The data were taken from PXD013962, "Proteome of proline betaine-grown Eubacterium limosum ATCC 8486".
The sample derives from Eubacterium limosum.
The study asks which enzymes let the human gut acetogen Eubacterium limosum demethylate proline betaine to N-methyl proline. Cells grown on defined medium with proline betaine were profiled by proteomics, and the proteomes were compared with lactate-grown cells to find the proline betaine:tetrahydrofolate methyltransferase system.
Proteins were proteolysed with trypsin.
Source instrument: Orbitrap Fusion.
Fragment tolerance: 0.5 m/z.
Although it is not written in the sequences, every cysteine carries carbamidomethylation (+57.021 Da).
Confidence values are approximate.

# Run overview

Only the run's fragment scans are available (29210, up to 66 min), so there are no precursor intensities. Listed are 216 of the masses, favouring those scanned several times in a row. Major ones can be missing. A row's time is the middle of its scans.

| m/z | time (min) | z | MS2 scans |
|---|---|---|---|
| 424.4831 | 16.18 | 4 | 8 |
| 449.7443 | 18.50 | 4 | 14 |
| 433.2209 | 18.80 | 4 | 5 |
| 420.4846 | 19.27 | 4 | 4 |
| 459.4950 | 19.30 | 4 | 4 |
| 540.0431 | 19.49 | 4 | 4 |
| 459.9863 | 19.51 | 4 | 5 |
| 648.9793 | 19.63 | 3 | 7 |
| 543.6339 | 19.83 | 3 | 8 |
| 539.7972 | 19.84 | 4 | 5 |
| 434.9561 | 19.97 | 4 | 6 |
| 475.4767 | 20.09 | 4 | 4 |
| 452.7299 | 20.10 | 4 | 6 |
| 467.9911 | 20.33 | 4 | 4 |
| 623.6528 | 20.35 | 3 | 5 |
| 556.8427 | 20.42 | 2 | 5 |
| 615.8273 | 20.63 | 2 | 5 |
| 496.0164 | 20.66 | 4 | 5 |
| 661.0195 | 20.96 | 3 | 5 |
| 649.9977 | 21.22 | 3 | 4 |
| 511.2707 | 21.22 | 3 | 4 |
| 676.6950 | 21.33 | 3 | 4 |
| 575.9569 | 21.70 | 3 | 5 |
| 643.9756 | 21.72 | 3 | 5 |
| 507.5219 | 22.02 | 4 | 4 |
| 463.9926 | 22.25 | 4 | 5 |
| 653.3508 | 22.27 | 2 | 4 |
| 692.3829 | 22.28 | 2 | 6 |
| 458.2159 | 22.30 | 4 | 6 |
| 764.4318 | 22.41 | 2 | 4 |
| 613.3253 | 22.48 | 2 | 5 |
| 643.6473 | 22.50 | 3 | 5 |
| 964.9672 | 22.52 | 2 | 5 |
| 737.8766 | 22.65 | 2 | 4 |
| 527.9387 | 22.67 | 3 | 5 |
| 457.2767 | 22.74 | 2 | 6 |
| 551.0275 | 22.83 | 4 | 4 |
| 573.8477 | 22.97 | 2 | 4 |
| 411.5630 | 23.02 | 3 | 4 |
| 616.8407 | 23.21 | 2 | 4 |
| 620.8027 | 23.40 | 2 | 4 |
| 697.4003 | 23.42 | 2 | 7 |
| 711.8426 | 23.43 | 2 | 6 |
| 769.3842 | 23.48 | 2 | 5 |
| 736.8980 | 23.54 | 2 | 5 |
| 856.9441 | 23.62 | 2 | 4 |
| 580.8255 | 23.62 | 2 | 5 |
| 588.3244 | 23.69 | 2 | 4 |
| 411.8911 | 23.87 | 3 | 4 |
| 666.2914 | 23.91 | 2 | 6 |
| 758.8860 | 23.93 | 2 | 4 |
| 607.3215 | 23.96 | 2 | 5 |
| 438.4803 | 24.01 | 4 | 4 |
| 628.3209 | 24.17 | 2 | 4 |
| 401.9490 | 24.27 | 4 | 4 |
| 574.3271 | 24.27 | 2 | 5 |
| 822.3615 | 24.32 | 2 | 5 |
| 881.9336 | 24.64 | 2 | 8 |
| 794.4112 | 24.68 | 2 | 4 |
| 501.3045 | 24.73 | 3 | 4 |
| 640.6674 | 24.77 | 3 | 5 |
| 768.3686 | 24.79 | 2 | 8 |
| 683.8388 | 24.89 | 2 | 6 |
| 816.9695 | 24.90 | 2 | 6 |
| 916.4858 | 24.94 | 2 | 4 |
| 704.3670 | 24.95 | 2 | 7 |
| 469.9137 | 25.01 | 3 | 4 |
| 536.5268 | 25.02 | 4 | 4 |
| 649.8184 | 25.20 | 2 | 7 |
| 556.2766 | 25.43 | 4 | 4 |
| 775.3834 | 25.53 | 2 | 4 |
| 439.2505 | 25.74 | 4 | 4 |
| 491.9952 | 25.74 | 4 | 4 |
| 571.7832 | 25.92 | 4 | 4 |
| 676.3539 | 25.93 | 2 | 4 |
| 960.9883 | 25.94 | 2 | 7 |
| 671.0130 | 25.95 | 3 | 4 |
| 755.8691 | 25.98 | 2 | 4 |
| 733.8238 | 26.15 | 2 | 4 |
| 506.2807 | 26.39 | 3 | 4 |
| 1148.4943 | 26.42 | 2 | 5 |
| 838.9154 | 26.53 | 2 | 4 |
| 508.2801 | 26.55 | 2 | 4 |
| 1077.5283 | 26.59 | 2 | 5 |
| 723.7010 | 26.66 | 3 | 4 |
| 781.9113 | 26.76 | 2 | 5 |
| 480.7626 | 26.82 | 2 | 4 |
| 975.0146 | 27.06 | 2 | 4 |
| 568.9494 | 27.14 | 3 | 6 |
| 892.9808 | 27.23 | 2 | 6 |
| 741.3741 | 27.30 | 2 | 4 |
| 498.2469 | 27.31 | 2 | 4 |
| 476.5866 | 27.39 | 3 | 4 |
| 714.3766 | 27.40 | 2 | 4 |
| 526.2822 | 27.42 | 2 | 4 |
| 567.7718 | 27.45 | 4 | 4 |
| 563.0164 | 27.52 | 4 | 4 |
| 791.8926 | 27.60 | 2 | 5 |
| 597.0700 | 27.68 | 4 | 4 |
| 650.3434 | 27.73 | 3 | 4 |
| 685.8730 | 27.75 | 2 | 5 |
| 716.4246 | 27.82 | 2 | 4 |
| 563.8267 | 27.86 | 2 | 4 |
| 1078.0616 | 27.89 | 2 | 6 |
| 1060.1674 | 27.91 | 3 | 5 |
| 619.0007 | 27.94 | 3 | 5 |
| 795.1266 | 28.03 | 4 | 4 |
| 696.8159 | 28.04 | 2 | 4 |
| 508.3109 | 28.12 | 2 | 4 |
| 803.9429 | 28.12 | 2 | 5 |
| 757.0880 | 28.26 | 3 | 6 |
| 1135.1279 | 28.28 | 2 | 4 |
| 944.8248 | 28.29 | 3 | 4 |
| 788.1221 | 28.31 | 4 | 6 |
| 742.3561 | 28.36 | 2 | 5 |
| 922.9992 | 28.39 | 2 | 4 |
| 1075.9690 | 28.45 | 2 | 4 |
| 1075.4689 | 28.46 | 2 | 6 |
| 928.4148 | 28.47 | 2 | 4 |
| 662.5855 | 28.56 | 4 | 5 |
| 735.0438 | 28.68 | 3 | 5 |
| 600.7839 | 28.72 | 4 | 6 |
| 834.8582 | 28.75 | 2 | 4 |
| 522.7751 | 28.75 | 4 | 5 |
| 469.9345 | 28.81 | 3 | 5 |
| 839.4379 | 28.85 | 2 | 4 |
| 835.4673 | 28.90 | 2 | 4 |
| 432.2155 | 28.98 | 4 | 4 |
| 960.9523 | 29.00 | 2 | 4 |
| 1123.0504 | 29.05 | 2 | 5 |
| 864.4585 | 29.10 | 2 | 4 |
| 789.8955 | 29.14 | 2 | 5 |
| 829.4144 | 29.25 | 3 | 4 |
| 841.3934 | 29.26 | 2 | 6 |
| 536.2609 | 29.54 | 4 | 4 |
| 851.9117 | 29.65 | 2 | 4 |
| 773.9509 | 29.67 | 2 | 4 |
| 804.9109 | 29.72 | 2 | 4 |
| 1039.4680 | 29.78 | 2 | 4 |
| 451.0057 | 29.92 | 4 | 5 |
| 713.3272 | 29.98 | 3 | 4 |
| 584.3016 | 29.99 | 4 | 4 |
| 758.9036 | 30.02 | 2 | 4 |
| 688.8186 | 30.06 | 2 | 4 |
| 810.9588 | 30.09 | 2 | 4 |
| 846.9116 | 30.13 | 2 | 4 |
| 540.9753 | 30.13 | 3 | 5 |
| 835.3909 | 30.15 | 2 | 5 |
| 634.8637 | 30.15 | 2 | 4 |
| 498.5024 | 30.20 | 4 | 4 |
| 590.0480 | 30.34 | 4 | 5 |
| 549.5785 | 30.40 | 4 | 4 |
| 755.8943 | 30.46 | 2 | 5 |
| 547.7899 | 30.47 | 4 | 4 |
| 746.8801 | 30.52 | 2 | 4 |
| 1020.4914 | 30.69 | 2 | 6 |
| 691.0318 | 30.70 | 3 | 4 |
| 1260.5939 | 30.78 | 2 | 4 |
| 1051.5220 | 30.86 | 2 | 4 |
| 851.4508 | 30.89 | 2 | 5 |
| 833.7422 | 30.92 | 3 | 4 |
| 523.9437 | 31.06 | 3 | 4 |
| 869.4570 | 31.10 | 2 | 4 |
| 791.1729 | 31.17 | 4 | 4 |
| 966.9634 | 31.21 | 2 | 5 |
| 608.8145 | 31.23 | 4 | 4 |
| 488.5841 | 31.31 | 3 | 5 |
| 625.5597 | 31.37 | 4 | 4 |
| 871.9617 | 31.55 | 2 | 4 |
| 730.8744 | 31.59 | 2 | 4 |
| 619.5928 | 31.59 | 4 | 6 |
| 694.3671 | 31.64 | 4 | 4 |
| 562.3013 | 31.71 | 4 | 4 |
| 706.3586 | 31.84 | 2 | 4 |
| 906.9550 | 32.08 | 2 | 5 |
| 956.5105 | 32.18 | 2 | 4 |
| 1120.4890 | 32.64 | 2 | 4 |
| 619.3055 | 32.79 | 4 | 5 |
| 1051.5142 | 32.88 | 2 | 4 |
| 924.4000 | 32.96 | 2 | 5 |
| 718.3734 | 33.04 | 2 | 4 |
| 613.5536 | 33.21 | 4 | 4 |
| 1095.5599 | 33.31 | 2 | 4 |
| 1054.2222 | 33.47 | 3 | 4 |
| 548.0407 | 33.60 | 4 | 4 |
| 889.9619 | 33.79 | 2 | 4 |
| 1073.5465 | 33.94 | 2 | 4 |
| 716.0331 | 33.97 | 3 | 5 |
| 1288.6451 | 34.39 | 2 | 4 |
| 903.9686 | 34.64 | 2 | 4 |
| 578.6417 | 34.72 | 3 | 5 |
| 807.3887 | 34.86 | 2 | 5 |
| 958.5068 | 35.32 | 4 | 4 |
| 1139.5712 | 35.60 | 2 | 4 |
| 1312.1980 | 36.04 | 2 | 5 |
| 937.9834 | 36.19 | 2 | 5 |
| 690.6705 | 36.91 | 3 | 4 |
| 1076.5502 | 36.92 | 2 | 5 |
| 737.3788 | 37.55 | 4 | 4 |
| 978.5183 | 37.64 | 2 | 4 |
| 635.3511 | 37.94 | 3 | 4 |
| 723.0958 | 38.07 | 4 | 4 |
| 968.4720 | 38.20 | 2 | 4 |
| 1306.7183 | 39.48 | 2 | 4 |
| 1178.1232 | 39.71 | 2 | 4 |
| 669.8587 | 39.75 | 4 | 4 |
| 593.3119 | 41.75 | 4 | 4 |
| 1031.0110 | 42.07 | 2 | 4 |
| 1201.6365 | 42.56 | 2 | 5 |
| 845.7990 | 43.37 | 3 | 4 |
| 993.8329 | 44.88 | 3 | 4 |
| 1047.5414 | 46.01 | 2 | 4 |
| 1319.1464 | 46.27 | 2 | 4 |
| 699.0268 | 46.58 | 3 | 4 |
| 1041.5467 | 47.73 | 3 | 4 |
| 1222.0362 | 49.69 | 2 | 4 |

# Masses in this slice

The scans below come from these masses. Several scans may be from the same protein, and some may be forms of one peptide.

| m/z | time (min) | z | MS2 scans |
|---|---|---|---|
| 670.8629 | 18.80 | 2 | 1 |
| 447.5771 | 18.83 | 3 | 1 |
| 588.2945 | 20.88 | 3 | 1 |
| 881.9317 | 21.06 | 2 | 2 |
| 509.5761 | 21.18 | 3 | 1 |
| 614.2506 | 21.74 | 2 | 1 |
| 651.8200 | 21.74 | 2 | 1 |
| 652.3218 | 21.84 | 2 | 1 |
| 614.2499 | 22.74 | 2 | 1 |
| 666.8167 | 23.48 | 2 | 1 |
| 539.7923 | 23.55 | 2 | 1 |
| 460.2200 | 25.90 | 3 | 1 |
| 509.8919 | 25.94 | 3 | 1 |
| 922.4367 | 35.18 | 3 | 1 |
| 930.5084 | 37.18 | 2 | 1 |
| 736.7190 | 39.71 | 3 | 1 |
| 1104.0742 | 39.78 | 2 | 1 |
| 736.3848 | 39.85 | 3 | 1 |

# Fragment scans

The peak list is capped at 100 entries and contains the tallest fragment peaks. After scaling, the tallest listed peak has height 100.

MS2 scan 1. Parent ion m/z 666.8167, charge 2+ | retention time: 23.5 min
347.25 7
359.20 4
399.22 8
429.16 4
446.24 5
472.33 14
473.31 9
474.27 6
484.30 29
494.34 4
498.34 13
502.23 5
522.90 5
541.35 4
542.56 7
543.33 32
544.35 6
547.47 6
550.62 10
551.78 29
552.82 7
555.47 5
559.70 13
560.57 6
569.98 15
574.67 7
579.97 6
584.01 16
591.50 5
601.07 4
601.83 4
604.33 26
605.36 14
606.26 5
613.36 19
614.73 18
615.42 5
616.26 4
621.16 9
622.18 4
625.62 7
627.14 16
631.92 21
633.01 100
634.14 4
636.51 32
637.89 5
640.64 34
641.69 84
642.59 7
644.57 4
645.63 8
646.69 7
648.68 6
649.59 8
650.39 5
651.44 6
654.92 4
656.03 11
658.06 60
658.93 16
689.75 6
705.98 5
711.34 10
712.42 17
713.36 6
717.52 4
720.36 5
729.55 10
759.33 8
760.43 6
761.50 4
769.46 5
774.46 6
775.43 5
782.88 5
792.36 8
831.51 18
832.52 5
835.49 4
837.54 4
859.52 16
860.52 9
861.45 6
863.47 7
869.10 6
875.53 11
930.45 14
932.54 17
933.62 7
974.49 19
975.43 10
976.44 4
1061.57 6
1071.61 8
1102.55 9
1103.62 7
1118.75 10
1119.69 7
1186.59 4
Best hit: MVQDFVDVHDK
ID confidence: very strong
Protein: Trimethylamine methyltransferase (MTTB) (B2M23_06095, A0AAC9QT15)
Labelled peaks: [(359.20, "b3+"), (399.22, "y3+"), (446.24, "a4+"), (498.34, "y4+"), (551.78, "y9++"), (604.33, "b5-NH3+"), (613.36, "y5+"), (621.16, "b5+"), (622.18, "b5+ isotope"), (658.06, "parent-H2O++"), (712.42, "y6+"), (713.36, "y6+ isotope"), (720.36, "b6+"), (835.49, "b7+"), (859.52, "y7+"), (860.52, "y7+ isotope"), (974.49, "y8+"), (975.43, "y8+ isotope"), (1071.61, "b9+"), (1102.55, "y9+"), (1103.62, "y9+ isotope"), (1186.59, "b10+")]

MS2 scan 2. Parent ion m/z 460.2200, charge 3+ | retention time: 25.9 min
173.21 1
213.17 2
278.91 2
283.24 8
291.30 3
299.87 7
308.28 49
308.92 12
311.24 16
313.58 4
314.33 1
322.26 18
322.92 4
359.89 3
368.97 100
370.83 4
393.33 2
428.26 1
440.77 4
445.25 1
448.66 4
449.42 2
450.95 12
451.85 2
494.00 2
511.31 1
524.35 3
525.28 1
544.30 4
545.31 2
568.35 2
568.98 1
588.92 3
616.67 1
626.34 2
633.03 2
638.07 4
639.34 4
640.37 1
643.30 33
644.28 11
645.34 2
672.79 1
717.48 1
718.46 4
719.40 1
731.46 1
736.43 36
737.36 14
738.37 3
Best hit: NEHYVPDMFVK
ID confidence: very strong
Protein: Trimethylamine methyltransferase (MTTB) (B2M23_06095, A0AAC9QT15)
Labelled peaks: [(311.24, "y5-H2O++"), (322.26, "b5++"), (359.89, "y6-H2O++"), (368.97, "y6++"), (370.83, "b6++"), (393.33, "y3+"), (524.35, "y4+"), (525.28, "y4+ isotope"), (544.30, "b4+"), (545.31, "b4+ isotope"), (639.34, "y5+"), (640.37, "y5+ isotope"), (643.30, "b5+"), (644.28, "b5+ isotope"), (718.46, "y6-H2O+"), (719.40, "y6-H2O+ isotope"), (736.43, "y6+"), (737.36, "y6+ isotope")]

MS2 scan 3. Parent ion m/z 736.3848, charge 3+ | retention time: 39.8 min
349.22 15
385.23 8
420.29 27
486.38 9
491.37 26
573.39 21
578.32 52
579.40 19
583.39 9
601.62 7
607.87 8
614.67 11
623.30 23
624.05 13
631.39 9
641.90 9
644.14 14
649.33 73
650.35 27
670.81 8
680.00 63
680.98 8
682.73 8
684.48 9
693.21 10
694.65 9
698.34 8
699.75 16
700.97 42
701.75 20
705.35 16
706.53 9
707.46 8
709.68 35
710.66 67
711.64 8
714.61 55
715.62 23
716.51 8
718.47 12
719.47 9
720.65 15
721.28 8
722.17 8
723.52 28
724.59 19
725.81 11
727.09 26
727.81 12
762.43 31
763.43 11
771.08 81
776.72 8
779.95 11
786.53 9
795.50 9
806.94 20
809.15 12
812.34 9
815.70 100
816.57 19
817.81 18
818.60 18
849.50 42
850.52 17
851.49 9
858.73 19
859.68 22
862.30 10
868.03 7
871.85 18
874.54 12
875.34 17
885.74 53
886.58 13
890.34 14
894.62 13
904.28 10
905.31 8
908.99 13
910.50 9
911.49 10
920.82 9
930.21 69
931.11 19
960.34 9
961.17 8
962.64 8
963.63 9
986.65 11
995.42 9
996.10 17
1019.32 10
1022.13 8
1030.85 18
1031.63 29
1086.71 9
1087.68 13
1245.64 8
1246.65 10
Best hit: AVSMALGNSETALISLASAAMAK
ID confidence: very strong
Protein: Trimethylamine methyltransferase (MTTB) (B2M23_06095, A0AAC9QT15)
Labelled peaks: [(349.22, "y3+"), (420.29, "y4+"), (491.37, "y5+"), (573.39, "b6+"), (578.32, "y6+"), (579.40, "y6+ isotope"), (623.30, "b13++"), (631.39, "y7-H2O+"), (649.33, "y7+"), (650.35, "y7+ isotope"), (670.81, "b14-H2O++"), (680.00, "b14++"), (714.61, "b15-H2O++"), (723.52, "b15++ or y15-H2O++"), (762.43, "y8+"), (763.43, "y8+ isotope"), (771.08, "b16-H2O++"), (779.95, "b16++"), (815.70, "b17++"), (849.50, "y9+"), (850.52, "y9+ isotope"), (874.54, "y18++"), (885.74, "b19-H2O++"), (894.62, "b19++"), (930.21, "b20++"), (962.64, "y10+"), (1019.32, "y21++"), (1022.13, "b22-H2O++"), (1245.64, "b13+")]

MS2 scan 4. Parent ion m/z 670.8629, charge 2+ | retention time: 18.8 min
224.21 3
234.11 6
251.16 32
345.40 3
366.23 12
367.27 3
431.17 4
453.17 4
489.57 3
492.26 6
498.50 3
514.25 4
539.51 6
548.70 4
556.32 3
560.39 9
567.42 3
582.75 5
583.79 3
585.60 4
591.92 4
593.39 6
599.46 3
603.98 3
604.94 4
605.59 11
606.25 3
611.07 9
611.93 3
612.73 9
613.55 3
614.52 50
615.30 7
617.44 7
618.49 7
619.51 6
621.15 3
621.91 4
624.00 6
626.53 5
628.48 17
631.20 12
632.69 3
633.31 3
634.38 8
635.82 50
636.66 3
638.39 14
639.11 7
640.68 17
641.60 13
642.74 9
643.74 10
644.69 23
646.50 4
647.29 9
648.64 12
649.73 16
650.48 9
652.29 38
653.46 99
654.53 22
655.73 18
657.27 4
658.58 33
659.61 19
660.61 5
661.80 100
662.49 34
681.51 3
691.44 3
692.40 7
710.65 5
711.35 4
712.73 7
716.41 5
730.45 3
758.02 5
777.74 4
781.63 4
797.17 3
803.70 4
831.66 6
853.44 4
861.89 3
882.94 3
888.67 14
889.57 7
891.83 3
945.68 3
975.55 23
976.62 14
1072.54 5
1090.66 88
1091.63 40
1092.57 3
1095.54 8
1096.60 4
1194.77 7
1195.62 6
Best hit: LHDSGTVATNVVK
ID confidence: very strong
Protein: Trimethylamine methyltransferase (MTTB) (B2M23_06095, A0AAC9QT15)
Labelled peaks: [(251.16, "b2+"), (345.40, "y3+"), (366.23, "b3+"), (367.27, "b3+ isotope"), (453.17, "b4+"), (492.26, "b5-H2O+"), (560.39, "y5+"), (614.52, "y12++"), (661.80, "parent-H2O++"), (692.40, "b7-H2O+"), (730.45, "y7+"), (888.67, "y9+"), (889.57, "y9+ isotope"), (975.55, "y10+"), (976.62, "y10+ isotope"), (1072.54, "y11-H2O+"), (1090.66, "y11+"), (1091.63, "y11+ isotope"), (1095.54, "b11+"), (1096.60, "b11+ isotope"), (1194.77, "b12+"), (1195.62, "b12+ isotope")]

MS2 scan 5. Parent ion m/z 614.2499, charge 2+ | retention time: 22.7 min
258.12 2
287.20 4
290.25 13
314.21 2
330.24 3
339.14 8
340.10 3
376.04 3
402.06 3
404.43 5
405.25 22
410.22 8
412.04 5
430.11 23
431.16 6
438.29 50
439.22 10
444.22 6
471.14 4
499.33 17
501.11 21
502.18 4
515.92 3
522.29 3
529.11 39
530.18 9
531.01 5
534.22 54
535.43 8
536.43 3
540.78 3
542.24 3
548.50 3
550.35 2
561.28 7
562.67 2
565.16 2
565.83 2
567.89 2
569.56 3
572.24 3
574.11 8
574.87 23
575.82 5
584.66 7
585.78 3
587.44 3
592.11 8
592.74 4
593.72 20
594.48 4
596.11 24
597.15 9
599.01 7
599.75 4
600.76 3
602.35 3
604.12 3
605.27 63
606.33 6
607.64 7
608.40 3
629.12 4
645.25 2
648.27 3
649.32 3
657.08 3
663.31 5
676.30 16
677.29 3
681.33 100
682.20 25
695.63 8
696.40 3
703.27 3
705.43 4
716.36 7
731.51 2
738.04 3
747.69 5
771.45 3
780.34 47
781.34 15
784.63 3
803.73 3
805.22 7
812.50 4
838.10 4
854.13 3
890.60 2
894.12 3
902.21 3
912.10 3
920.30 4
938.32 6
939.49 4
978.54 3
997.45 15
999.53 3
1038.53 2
Best hit: ETGCVFEDDR
ID confidence: very strong
Protein: Trimethylamine methyltransferase (MTTB) (B2M23_06095, A0AAC9QT15)
Labelled peaks: [(290.25, "y2+"), (405.25, "y3+"), (430.11, "b4-H2O+"), (431.16, "b4-H2O+ isotope"), (499.33, "y8++"), (534.22, "y4+"), (605.27, "parent-H2O++"), (663.31, "y5-H2O+"), (676.30, "b6-H2O+"), (677.29, "b6-H2O+ isotope"), (681.33, "y5+"), (682.20, "y5+ isotope"), (780.34, "y6+"), (781.34, "y6+ isotope"), (938.32, "b8+"), (939.49, "b8+ isotope"), (997.45, "y8+")]

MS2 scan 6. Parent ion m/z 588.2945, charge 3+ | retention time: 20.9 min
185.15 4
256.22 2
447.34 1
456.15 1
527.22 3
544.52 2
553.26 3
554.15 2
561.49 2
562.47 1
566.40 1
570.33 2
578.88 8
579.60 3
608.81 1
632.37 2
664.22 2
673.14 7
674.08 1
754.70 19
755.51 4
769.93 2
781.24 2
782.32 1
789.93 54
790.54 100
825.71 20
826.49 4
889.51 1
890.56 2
Best hit: LAAYQEPEKTPEQMK
ID confidence: very strong
Protein: Trimethylamine methyltransferase (MTTB) (B2M23_06095, A0AAC9QT15)
Labelled peaks: [(185.15, "b2+"), (527.22, "y13+++"), (544.52, "y9++"), (673.14, "y11++"), (754.70, "y12++"), (789.93, "y13++"), (825.71, "y14++")]

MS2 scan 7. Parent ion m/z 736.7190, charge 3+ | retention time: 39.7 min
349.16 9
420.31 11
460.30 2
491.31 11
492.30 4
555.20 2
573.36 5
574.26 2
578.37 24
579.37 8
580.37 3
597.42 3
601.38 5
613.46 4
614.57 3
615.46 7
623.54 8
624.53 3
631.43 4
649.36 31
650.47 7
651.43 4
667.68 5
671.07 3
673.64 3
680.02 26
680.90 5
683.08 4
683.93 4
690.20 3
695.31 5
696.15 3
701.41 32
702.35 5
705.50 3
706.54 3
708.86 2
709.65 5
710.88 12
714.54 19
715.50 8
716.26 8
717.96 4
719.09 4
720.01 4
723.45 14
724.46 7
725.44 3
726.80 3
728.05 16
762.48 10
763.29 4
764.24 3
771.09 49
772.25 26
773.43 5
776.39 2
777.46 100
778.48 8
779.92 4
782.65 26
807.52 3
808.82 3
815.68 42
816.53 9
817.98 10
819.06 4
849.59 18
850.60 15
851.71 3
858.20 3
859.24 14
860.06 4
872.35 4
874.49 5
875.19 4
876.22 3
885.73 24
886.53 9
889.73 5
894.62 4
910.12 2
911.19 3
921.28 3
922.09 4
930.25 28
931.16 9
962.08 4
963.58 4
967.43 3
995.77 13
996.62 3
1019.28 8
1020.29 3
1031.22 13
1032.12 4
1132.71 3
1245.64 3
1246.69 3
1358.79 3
Best hit: AVSMALGNSETALISLASAAMAK at M+1
ID confidence: very strong
Protein: Trimethylamine methyltransferase (MTTB) (B2M23_06095, A0AAC9QT15)
Labelled peaks: [(349.16, "y3+"), (420.31, "y4+"), (460.30, "b5+"), (491.31, "y5+"), (492.30, "y5+ isotope"), (573.36, "b6+"), (574.26, "b6+ isotope"), (578.37, "y6+"), (579.37, "y6+ isotope"), (623.54, "b13++"), (649.36, "y7+"), (650.47, "y7+ isotope"), (680.02, "b14++ or y14-H2O++"), (714.54, "b15-H2O++"), (723.45, "b15++ or y15-H2O++"), (762.48, "y8+"), (763.29, "y8+ isotope"), (771.09, "b16-H2O++"), (815.68, "b17++"), (817.98, "y17++"), (849.59, "y9+"), (859.24, "b18++"), (874.49, "y18++"), (885.73, "b19-H2O++"), (910.12, "y19++"), (930.25, "b20++"), (995.77, "b21++"), (1031.22, "b22++"), (1132.71, "b12+"), (1245.64, "b13+"), (1246.69, "b13+ isotope"), (1358.79, "b14+")]

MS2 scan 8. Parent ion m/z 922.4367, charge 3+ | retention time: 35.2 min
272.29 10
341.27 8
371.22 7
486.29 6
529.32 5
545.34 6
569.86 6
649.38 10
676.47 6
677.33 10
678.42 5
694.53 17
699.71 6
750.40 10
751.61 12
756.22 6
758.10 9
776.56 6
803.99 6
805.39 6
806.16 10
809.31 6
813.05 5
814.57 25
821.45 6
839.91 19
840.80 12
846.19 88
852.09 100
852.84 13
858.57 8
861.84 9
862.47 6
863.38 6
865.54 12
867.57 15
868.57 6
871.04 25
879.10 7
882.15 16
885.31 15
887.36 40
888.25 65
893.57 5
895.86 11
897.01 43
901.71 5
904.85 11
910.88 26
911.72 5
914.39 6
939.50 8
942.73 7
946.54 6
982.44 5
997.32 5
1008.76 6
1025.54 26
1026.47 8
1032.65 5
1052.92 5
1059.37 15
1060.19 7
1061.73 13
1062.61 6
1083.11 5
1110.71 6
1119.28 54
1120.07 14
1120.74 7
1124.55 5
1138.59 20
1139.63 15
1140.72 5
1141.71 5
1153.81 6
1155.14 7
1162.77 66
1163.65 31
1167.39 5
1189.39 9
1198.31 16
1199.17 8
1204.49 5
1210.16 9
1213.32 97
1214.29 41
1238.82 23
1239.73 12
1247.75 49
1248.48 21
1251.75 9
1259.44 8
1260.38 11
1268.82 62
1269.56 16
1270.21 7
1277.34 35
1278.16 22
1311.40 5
Best hit: LVQTSDCIDMTHLLLCDTYDVPR
ID confidence: very strong
Protein: Trimethylamine methyltransferase (MTTB) (B2M23_06095, A0AAC9QT15)
Labelled peaks: [(272.29, "y2+"), (341.27, "b3+"), (371.22, "y3+"), (486.29, "y4+"), (529.32, "b5+"), (649.38, "y5+"), (750.40, "y6+"), (751.61, "y12++"), (758.10, "b13++"), (814.57, "b14++"), (852.09, "y21+++"), (865.54, "y7+"), (867.57, "y14++"), (871.04, "b15++"), (1008.76, "b17++"), (1025.54, "y8+"), (1026.47, "y8+ isotope"), (1032.65, "b9+"), (1059.37, "b18++"), (1061.73, "y17++"), (1119.28, "y18++"), (1138.59, "y9+"), (1139.63, "y9+ isotope"), (1162.77, "y19++"), (1198.31, "b20++"), (1213.32, "y20++"), (1238.82, "b21-H2O++"), (1247.75, "b21++"), (1251.75, "y10+"), (1277.34, "y21++")]

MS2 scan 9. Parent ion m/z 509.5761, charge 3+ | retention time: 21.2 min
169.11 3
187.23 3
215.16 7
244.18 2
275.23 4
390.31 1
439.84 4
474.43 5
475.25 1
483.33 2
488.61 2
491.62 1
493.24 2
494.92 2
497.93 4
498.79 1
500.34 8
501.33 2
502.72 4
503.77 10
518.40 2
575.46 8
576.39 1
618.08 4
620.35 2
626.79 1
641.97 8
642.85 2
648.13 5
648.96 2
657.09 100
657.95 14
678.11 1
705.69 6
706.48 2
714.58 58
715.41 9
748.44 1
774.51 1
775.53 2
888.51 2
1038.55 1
Best hit: VDYNTWQTEDKK
ID confidence: very strong
Protein: Trimethylamine methyltransferase (MTTB) (B2M23_06095, A0AAC9QT15)
Labelled peaks: [(187.23, "a2+"), (215.16, "b2+"), (275.23, "y2+"), (503.77, "parent-H2O+++"), (575.46, "y9++"), (657.09, "y10++"), (714.58, "y11++")]

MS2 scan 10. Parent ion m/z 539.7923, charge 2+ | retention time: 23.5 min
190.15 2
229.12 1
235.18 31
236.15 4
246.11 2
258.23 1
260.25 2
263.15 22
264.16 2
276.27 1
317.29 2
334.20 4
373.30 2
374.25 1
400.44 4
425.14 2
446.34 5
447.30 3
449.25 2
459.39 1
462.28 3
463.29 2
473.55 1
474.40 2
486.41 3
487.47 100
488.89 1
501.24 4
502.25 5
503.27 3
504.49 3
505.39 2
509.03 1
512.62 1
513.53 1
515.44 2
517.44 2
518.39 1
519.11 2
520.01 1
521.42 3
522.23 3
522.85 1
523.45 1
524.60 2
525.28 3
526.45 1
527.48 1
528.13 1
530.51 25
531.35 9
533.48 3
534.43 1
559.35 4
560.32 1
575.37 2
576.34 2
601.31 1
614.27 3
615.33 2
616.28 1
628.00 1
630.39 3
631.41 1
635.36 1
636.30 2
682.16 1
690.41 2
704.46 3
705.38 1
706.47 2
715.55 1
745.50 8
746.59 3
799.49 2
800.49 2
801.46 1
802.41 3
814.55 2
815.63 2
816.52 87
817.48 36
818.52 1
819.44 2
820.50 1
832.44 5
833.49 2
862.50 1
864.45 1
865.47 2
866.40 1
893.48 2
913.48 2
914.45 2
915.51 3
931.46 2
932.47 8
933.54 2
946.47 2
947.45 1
Best hit: YVADEQLIK
ID confidence: very strong
Protein: Trimethylamine methyltransferase (MTTB) (B2M23_06095, A0AAC9QT15)
Labelled peaks: [(235.18, "a2+"), (263.15, "b2+"), (334.20, "b3+"), (530.51, "parent-H2O++"), (630.39, "y5+"), (631.41, "y5+ isotope"), (745.50, "y6+"), (746.59, "y6+ isotope"), (802.41, "b7-NH3+"), (816.52, "y7+"), (817.48, "y7+ isotope"), (819.44, "b7+"), (820.50, "b7+ isotope"), (932.47, "b8+"), (933.54, "b8+ isotope")]

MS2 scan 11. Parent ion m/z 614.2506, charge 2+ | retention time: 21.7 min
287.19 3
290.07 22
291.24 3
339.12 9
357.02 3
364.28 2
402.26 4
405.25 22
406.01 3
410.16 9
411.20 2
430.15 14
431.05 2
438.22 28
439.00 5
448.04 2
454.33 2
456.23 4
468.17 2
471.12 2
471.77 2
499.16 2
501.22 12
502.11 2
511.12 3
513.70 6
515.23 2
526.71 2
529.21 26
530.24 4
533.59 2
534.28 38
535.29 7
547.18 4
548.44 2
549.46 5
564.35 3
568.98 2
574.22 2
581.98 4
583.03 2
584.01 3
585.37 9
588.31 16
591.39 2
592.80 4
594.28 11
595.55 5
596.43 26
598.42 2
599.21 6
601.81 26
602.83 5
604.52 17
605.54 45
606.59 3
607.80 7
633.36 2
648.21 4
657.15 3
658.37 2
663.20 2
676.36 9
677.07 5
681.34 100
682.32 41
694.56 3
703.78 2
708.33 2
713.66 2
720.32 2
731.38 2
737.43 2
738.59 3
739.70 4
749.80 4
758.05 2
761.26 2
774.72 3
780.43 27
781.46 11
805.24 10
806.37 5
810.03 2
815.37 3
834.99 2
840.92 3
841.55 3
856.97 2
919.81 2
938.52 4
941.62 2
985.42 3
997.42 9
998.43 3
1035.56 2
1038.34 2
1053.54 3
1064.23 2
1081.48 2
Same precursor as scan 5. The peaks in common include that scan's b8+, y2+, y3+, y4+, y5+, y6+ and y8+.
Best hit: ETGCVFEDDR
ID confidence: very strong
Protein: Trimethylamine methyltransferase (MTTB) (B2M23_06095, A0AAC9QT15)
Labelled peaks: [(290.07, "y2+"), (405.25, "y3+"), (430.15, "b4-H2O+"), (431.05, "b4-H2O+ isotope"), (529.21, "b5-H2O+"), (530.24, "b5-H2O+ isotope"), (534.28, "y4+"), (535.29, "y4+ isotope"), (547.18, "b5+"), (605.54, "parent-H2O++"), (676.36, "b6-H2O+"), (681.34, "y5+"), (682.32, "y5+ isotope"), (780.43, "y6+"), (781.46, "y6+ isotope"), (938.52, "b8+"), (997.42, "y8+"), (998.43, "y8+ isotope"), (1053.54, "b9+")]

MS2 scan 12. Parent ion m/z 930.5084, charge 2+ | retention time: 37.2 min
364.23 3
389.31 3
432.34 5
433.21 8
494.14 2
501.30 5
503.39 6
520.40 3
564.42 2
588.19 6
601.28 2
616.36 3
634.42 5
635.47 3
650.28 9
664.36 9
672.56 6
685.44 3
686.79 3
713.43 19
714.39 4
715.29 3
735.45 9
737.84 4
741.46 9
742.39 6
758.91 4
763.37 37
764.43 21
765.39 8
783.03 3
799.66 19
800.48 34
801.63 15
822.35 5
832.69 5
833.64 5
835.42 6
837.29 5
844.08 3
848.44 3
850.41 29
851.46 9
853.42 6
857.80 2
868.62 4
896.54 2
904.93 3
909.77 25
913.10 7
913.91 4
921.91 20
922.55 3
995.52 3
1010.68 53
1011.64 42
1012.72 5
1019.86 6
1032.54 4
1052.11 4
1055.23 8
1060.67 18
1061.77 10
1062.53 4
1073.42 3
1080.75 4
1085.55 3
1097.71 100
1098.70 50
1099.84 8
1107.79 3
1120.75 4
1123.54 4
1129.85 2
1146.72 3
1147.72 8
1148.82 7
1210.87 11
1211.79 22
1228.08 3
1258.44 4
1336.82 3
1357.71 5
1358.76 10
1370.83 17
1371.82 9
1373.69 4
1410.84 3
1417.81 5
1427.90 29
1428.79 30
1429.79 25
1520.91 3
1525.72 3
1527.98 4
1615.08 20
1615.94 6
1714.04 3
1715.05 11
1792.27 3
Best hit: YVAVGCISPISPLAWVK
ID confidence: very strong
Protein: Trimethylamine methyltransferase (MTTB) (B2M23_06095, A0AAC9QT15)
Labelled peaks: [(432.34, "y3+"), (433.21, "b4+"), (503.39, "y4+"), (616.36, "y5+"), (650.28, "b6+"), (713.43, "y6+"), (714.39, "y6+ isotope"), (735.45, "a7+"), (763.37, "b7+"), (764.43, "b7+ isotope"), (799.66, "y15++"), (800.48, "y7+"), (801.63, "y7+ isotope"), (850.41, "b8+"), (851.46, "b8+ isotope"), (896.54, "y8-NH3+"), (921.91, "parent-H2O++"), (1010.68, "y9+"), (1011.64, "y9+ isotope"), (1060.67, "b10+"), (1061.77, "b10+ isotope"), (1080.75, "y10-NH3+"), (1097.71, "y10+"), (1098.70, "y10+ isotope"), (1147.72, "b11+"), (1148.82, "b11+ isotope"), (1210.87, "y11+"), (1357.71, "b13+"), (1370.83, "y12+"), (1371.82, "y12+ isotope"), (1427.90, "y13+"), (1428.79, "b14+"), (1429.79, "b14+ isotope"), (1615.08, "b15+"), (1615.94, "b15+ isotope"), (1714.04, "b16+")]

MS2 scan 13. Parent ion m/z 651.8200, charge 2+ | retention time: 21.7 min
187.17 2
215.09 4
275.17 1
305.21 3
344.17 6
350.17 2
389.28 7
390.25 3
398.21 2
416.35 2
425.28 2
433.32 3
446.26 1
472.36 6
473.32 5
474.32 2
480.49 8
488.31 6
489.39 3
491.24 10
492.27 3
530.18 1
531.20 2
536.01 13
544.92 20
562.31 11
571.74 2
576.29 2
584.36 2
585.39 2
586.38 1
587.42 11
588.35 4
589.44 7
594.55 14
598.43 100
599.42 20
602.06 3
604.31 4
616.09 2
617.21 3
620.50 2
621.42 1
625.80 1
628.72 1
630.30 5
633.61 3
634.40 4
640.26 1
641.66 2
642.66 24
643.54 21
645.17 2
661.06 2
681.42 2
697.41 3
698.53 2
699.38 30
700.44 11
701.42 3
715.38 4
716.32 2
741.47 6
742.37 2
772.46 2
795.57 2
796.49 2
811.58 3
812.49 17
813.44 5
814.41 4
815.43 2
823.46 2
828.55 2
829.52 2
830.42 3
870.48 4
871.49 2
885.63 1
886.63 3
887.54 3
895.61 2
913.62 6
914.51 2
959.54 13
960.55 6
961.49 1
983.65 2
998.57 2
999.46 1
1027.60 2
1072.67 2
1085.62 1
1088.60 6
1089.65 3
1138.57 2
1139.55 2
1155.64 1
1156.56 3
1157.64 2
Best hit: DVEFIHEQSAK
ID confidence: very strong
Protein: Trimethylamine methyltransferase (MTTB) (B2M23_06095, A0AAC9QT15)
Labelled peaks: [(187.17, "a2+"), (215.09, "b2+"), (305.21, "y3+"), (344.17, "b3+"), (416.35, "y4-NH3+"), (433.32, "y4+"), (491.24, "b4+"), (492.27, "b4+ isotope"), (536.01, "y9-H2O++"), (544.92, "y9++"), (562.31, "y5+"), (594.55, "y10++"), (604.31, "b5+"), (642.66, "parent-H2O++"), (699.38, "y6+"), (700.44, "y6+ isotope"), (741.47, "b6+"), (742.37, "b6+ isotope"), (812.49, "y7+"), (813.44, "y7+ isotope"), (870.48, "b7+"), (871.49, "b7+ isotope"), (959.54, "y8+"), (960.55, "y8+ isotope"), (998.57, "b8+"), (999.46, "b8+ isotope"), (1088.60, "y9+"), (1089.65, "y9+ isotope"), (1138.57, "b10-H2O+"), (1156.56, "b10+"), (1157.64, "b10+ isotope")]

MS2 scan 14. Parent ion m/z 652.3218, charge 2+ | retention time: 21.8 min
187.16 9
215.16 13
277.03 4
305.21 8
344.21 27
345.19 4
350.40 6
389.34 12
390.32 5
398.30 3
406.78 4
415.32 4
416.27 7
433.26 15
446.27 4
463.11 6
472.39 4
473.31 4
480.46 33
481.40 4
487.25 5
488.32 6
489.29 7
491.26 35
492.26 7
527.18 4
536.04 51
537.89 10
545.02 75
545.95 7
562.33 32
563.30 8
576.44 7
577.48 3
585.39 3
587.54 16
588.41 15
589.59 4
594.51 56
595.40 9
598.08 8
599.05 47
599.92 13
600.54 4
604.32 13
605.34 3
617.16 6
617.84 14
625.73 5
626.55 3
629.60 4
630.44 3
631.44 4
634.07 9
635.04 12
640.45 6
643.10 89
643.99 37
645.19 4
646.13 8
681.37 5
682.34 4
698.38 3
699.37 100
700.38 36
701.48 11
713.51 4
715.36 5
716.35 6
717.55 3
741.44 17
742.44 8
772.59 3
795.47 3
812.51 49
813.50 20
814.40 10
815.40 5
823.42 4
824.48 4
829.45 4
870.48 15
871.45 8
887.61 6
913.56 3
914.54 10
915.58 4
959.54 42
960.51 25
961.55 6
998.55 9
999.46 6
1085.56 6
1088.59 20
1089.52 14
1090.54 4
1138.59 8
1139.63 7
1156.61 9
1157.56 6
Best hit: DVEFIHEQSAK at M+1
ID confidence: very strong
Protein: Trimethylamine methyltransferase (MTTB) (B2M23_06095, A0AAC9QT15)
Labelled peaks: [(187.16, "a2+"), (215.16, "b2+"), (305.21, "y3+"), (344.21, "b3+"), (406.78, "y7++"), (415.32, "y4-H2O+"), (416.27, "y4-NH3+"), (433.26, "y4+"), (473.31, "b4-H2O+"), (480.46, "y8++"), (491.26, "b4+"), (492.26, "b4+ isotope"), (545.02, "y9++"), (562.33, "y5+"), (563.30, "y5+ isotope"), (594.51, "y10++"), (604.32, "b5+"), (605.34, "b5+ isotope"), (643.10, "parent-H2O++"), (681.37, "y6-H2O+"), (699.37, "y6+"), (700.38, "y6+ isotope"), (741.44, "b6+"), (742.44, "b6+ isotope"), (795.47, "y7-NH3+"), (812.51, "y7+"), (813.50, "y7+ isotope"), (870.48, "b7+"), (871.45, "b7+ isotope"), (959.54, "y8+"), (960.51, "y8+ isotope"), (998.55, "b8+"), (999.46, "b8+ isotope"), (1085.56, "b9+"), (1088.59, "y9+"), (1089.52, "y9+ isotope"), (1138.59, "b10-H2O+"), (1156.61, "b10+"), (1157.56, "b10+ isotope")]

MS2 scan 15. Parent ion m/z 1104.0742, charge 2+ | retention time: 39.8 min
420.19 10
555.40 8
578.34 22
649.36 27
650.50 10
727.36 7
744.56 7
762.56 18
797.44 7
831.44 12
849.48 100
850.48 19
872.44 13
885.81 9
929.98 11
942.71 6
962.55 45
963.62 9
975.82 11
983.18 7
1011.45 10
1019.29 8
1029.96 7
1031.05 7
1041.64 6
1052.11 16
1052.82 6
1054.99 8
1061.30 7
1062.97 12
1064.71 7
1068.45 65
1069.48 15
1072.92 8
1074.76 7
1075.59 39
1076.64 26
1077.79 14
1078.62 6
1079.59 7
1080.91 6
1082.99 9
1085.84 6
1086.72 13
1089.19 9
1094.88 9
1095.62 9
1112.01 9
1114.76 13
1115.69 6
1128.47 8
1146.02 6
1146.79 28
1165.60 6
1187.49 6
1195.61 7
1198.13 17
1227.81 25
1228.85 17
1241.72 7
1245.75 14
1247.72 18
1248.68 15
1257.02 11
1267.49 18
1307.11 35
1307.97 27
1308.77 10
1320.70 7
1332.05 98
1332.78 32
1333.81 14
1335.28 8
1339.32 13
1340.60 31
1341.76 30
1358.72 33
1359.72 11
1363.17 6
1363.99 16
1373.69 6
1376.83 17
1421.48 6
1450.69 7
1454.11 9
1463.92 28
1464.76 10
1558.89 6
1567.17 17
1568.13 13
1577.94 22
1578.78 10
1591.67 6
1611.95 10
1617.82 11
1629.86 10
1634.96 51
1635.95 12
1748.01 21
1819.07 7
The same neutral mass as scan 3, at another charge and at about the same time. Recurring here: scan 3's b13+, y4+, y6+, y7+, y8+, y9+, y10+ and y21++.
Best hit: AVSMALGNSETALISLASAAMAK
ID confidence: very strong
Protein: Trimethylamine methyltransferase (MTTB) (B2M23_06095, A0AAC9QT15)
Labelled peaks: [(420.19, "y4+"), (555.40, "b6-H2O+"), (578.34, "y6+"), (649.36, "y7+"), (650.50, "y7+ isotope"), (727.36, "b8-NH3+"), (762.56, "y8+"), (831.44, "b9+"), (849.48, "y9+"), (850.48, "y9+ isotope"), (962.55, "y10+"), (963.62, "y10+ isotope"), (975.82, "y20++"), (1019.29, "y21++"), (1068.45, "y22++"), (1075.59, "y11+"), (1076.64, "y11+ isotope"), (1146.79, "y12+"), (1245.75, "b13+"), (1247.72, "y13+"), (1248.68, "y13+ isotope"), (1358.72, "b14+"), (1376.83, "y14+"), (1463.92, "y15+"), (1464.76, "y15+ isotope"), (1558.89, "b16+"), (1577.94, "y16+"), (1578.78, "y16+ isotope"), (1611.95, "b17-H2O+"), (1617.82, "y17-NH3+"), (1629.86, "b17+"), (1634.96, "y17+"), (1635.95, "y17+ isotope"), (1748.01, "y18+"), (1819.07, "y19+")]

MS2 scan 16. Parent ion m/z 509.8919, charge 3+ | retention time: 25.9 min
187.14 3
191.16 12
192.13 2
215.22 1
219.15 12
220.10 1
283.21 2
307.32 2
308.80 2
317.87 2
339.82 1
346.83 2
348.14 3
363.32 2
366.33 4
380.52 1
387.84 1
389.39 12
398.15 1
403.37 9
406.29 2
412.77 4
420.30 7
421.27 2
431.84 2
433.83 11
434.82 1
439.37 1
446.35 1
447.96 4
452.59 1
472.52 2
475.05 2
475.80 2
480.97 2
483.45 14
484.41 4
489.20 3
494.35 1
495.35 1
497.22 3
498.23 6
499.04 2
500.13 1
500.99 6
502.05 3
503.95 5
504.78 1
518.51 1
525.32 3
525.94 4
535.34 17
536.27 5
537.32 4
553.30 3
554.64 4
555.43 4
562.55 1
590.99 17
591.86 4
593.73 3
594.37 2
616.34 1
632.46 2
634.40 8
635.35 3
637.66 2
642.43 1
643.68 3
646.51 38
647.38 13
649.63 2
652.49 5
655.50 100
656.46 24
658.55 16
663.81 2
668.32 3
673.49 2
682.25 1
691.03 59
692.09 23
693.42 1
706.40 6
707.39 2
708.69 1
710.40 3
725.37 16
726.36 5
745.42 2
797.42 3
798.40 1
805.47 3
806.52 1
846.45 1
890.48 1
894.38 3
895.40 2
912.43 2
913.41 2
Best hit: FAEMHDYVDICK
ID confidence: very strong
Protein: Trimethylamine methyltransferase (MTTB) (B2M23_06095, A0AAC9QT15)
Labelled peaks: [(191.16, "a2+"), (219.15, "b2+"), (307.32, "y2+"), (348.14, "b3+"), (366.33, "b6++"), (403.37, "y3-NH3+"), (420.30, "y3+"), (421.27, "y3+ isotope"), (497.22, "b8++"), (525.32, "y8++"), (535.34, "y4+"), (536.27, "y4+ isotope"), (590.99, "y9++"), (634.40, "y5+"), (635.35, "y5+ isotope"), (646.51, "y10-H2O++"), (655.50, "y10++"), (691.03, "y11++"), (797.42, "y6+"), (798.40, "y6+ isotope"), (894.38, "b7+"), (895.40, "b7+ isotope"), (912.43, "y7+"), (913.41, "y7+ isotope")]

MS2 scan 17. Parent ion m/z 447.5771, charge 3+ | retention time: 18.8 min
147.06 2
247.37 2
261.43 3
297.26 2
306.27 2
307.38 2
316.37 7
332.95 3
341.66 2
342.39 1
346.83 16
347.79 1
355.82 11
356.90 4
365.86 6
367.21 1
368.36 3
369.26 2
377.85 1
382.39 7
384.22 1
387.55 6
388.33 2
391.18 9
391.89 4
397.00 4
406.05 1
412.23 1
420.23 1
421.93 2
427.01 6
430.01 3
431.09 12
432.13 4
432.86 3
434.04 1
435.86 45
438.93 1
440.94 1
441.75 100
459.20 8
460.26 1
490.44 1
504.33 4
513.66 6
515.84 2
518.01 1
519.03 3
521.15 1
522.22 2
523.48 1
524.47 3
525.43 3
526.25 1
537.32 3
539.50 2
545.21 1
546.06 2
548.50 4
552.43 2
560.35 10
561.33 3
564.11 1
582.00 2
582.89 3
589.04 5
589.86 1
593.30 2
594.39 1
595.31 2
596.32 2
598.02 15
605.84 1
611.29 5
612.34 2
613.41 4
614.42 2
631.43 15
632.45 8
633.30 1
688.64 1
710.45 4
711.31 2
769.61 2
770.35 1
Best hit: LHDSGTVATNVVK
ID confidence: very strong
Protein: Trimethylamine methyltransferase (MTTB) (B2M23_06095, A0AAC9QT15)
Labelled peaks: [(147.06, "y1+"), (316.37, "y6++"), (346.83, "b7-H2O++"), (355.82, "b7++"), (365.86, "y7++"), (391.18, "b8++"), (435.86, "y9-H2O++"), (459.20, "y4+"), (460.26, "y4+ isotope"), (560.35, "y5+"), (561.33, "y5+ isotope"), (598.02, "b12++"), (611.29, "b6+"), (612.34, "b6+ isotope"), (613.41, "y6-H2O+"), (631.43, "y6+"), (632.45, "y6+ isotope"), (710.45, "b7+"), (711.31, "b7+ isotope")]

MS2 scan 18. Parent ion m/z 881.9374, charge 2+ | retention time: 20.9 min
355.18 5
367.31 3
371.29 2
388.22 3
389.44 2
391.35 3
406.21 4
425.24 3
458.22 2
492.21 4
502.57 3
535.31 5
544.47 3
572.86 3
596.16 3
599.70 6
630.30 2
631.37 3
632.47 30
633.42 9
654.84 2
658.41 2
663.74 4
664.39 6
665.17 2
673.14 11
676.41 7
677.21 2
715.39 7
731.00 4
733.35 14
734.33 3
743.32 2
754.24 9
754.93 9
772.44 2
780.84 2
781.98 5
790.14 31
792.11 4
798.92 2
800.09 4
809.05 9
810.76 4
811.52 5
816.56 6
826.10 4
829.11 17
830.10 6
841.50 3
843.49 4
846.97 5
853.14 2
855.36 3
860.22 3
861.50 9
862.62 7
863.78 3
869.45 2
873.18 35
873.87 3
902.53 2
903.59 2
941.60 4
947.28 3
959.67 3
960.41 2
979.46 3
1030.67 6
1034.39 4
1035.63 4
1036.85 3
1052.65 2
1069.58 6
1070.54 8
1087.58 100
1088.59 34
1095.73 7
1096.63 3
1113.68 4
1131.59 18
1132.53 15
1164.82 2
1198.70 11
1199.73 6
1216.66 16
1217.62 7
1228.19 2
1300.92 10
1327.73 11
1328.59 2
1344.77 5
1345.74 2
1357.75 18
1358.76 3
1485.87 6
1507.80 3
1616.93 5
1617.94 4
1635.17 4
The same neutral mass as scan 6, in a different charge state and at about the same time. Shared peaks include that scan's y11++, y12++ and y13++.
Best hit: LAAYQEPEKTPEQMK
ID confidence: very strong
Protein: Trimethylamine methyltransferase (MTTB) (B2M23_06095, A0AAC9QT15)
Labelled peaks: [(388.22, "y3-H2O+"), (391.35, "a4+"), (406.21, "y3+"), (535.31, "y4+"), (632.47, "y5+"), (633.42, "y5+ isotope"), (658.41, "b6-H2O+"), (673.14, "y11++"), (676.41, "b6+"), (677.21, "b6+ isotope"), (715.39, "y6-H2O+"), (733.35, "y6+"), (734.33, "y6+ isotope"), (754.24, "y12++"), (790.14, "y13++"), (809.05, "b14++"), (843.49, "y7-H2O+"), (861.50, "y7+"), (873.18, "parent-H2O++"), (902.53, "b8+"), (1030.67, "b9+"), (1069.58, "y9-H2O+"), (1070.54, "y9-NH3+"), (1087.58, "y9+"), (1088.59, "y9+ isotope"), (1113.68, "b10-H2O+"), (1131.59, "b10+"), (1132.53, "b10+ isotope"), (1198.70, "y10-H2O+"), (1199.73, "y10-H2O+ isotope"), (1216.66, "y10+"), (1217.62, "y10+ isotope"), (1327.73, "y11-NH3+"), (1328.59, "y11-NH3+ isotope"), (1344.77, "y11+"), (1345.74, "y11+ isotope"), (1357.75, "b12+"), (1358.76, "b12+ isotope"), (1485.87, "b13+"), (1507.80, "y12+"), (1616.93, "b14+"), (1617.94, "b14+ isotope")]

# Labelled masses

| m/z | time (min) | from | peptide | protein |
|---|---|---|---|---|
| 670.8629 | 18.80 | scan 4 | LHDSGTVATNVVK | Trimethylamine methyltransferase (MTTB) (A0AAC9QT15) |
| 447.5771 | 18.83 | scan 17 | LHDSGTVATNVVK | Trimethylamine methyltransferase (MTTB) (A0AAC9QT15) |
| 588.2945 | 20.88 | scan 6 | LAAYQEPEKTPEQMK | Trimethylamine methyltransferase (MTTB) (A0AAC9QT15) |
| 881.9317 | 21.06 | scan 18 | LAAYQEPEKTPEQMK | Trimethylamine methyltransferase (MTTB) (A0AAC9QT15) |
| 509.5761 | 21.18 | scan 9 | VDYNTWQTEDKK | Trimethylamine methyltransferase (MTTB) (A0AAC9QT15) |
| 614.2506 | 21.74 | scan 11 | ETGCVFEDDR | Trimethylamine methyltransferase (MTTB) (A0AAC9QT15) |
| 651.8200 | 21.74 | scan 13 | DVEFIHEQSAK | Trimethylamine methyltransferase (MTTB) (A0AAC9QT15) |
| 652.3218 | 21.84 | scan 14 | DVEFIHEQSAK at M+1 | Trimethylamine methyltransferase (MTTB) (A0AAC9QT15) |
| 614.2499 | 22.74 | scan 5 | ETGCVFEDDR | Trimethylamine methyltransferase (MTTB) (A0AAC9QT15) |
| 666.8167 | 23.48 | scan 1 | MVQDFVDVHDK | Trimethylamine methyltransferase (MTTB) (A0AAC9QT15) |
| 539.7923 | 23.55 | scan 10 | YVADEQLIK | Trimethylamine methyltransferase (MTTB) (A0AAC9QT15) |
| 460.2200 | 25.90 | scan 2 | NEHYVPDMFVK | Trimethylamine methyltransferase (MTTB) (A0AAC9QT15) |
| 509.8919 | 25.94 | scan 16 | FAEMHDYVDICK | Trimethylamine methyltransferase (MTTB) (A0AAC9QT15) |
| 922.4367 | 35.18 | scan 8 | LVQTSDCIDMTHLLLCDTYDVPR | Trimethylamine methyltransferase (MTTB) (A0AAC9QT15) |
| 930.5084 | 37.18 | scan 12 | YVAVGCISPISPLAWVK | Trimethylamine methyltransferase (MTTB) (A0AAC9QT15) |
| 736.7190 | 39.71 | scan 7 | AVSMALGNSETALISLASAAMAK at M+1 | Trimethylamine methyltransferase (MTTB) (A0AAC9QT15) |
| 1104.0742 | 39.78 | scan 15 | AVSMALGNSETALISLASAAMAK | Trimethylamine methyltransferase (MTTB) (A0AAC9QT15) |
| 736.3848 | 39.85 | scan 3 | AVSMALGNSETALISLASAAMAK | Trimethylamine methyltransferase (MTTB) (A0AAC9QT15) |

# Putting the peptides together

- Scans 1, 2, 3, 4, 5, 6, 7, 8, 9, 10, 11, 12, 13, 14, 15, 16, 17 and 18: 12 peptides of Trimethylamine methyltransferase (MTTB) (B2M23_06095, A0AAC9QT15). These scans cover residues 12-22, 26-35, 106-140, 168-208, 280-302, 361-369, 410-432 and 446-460 of its 468 residues.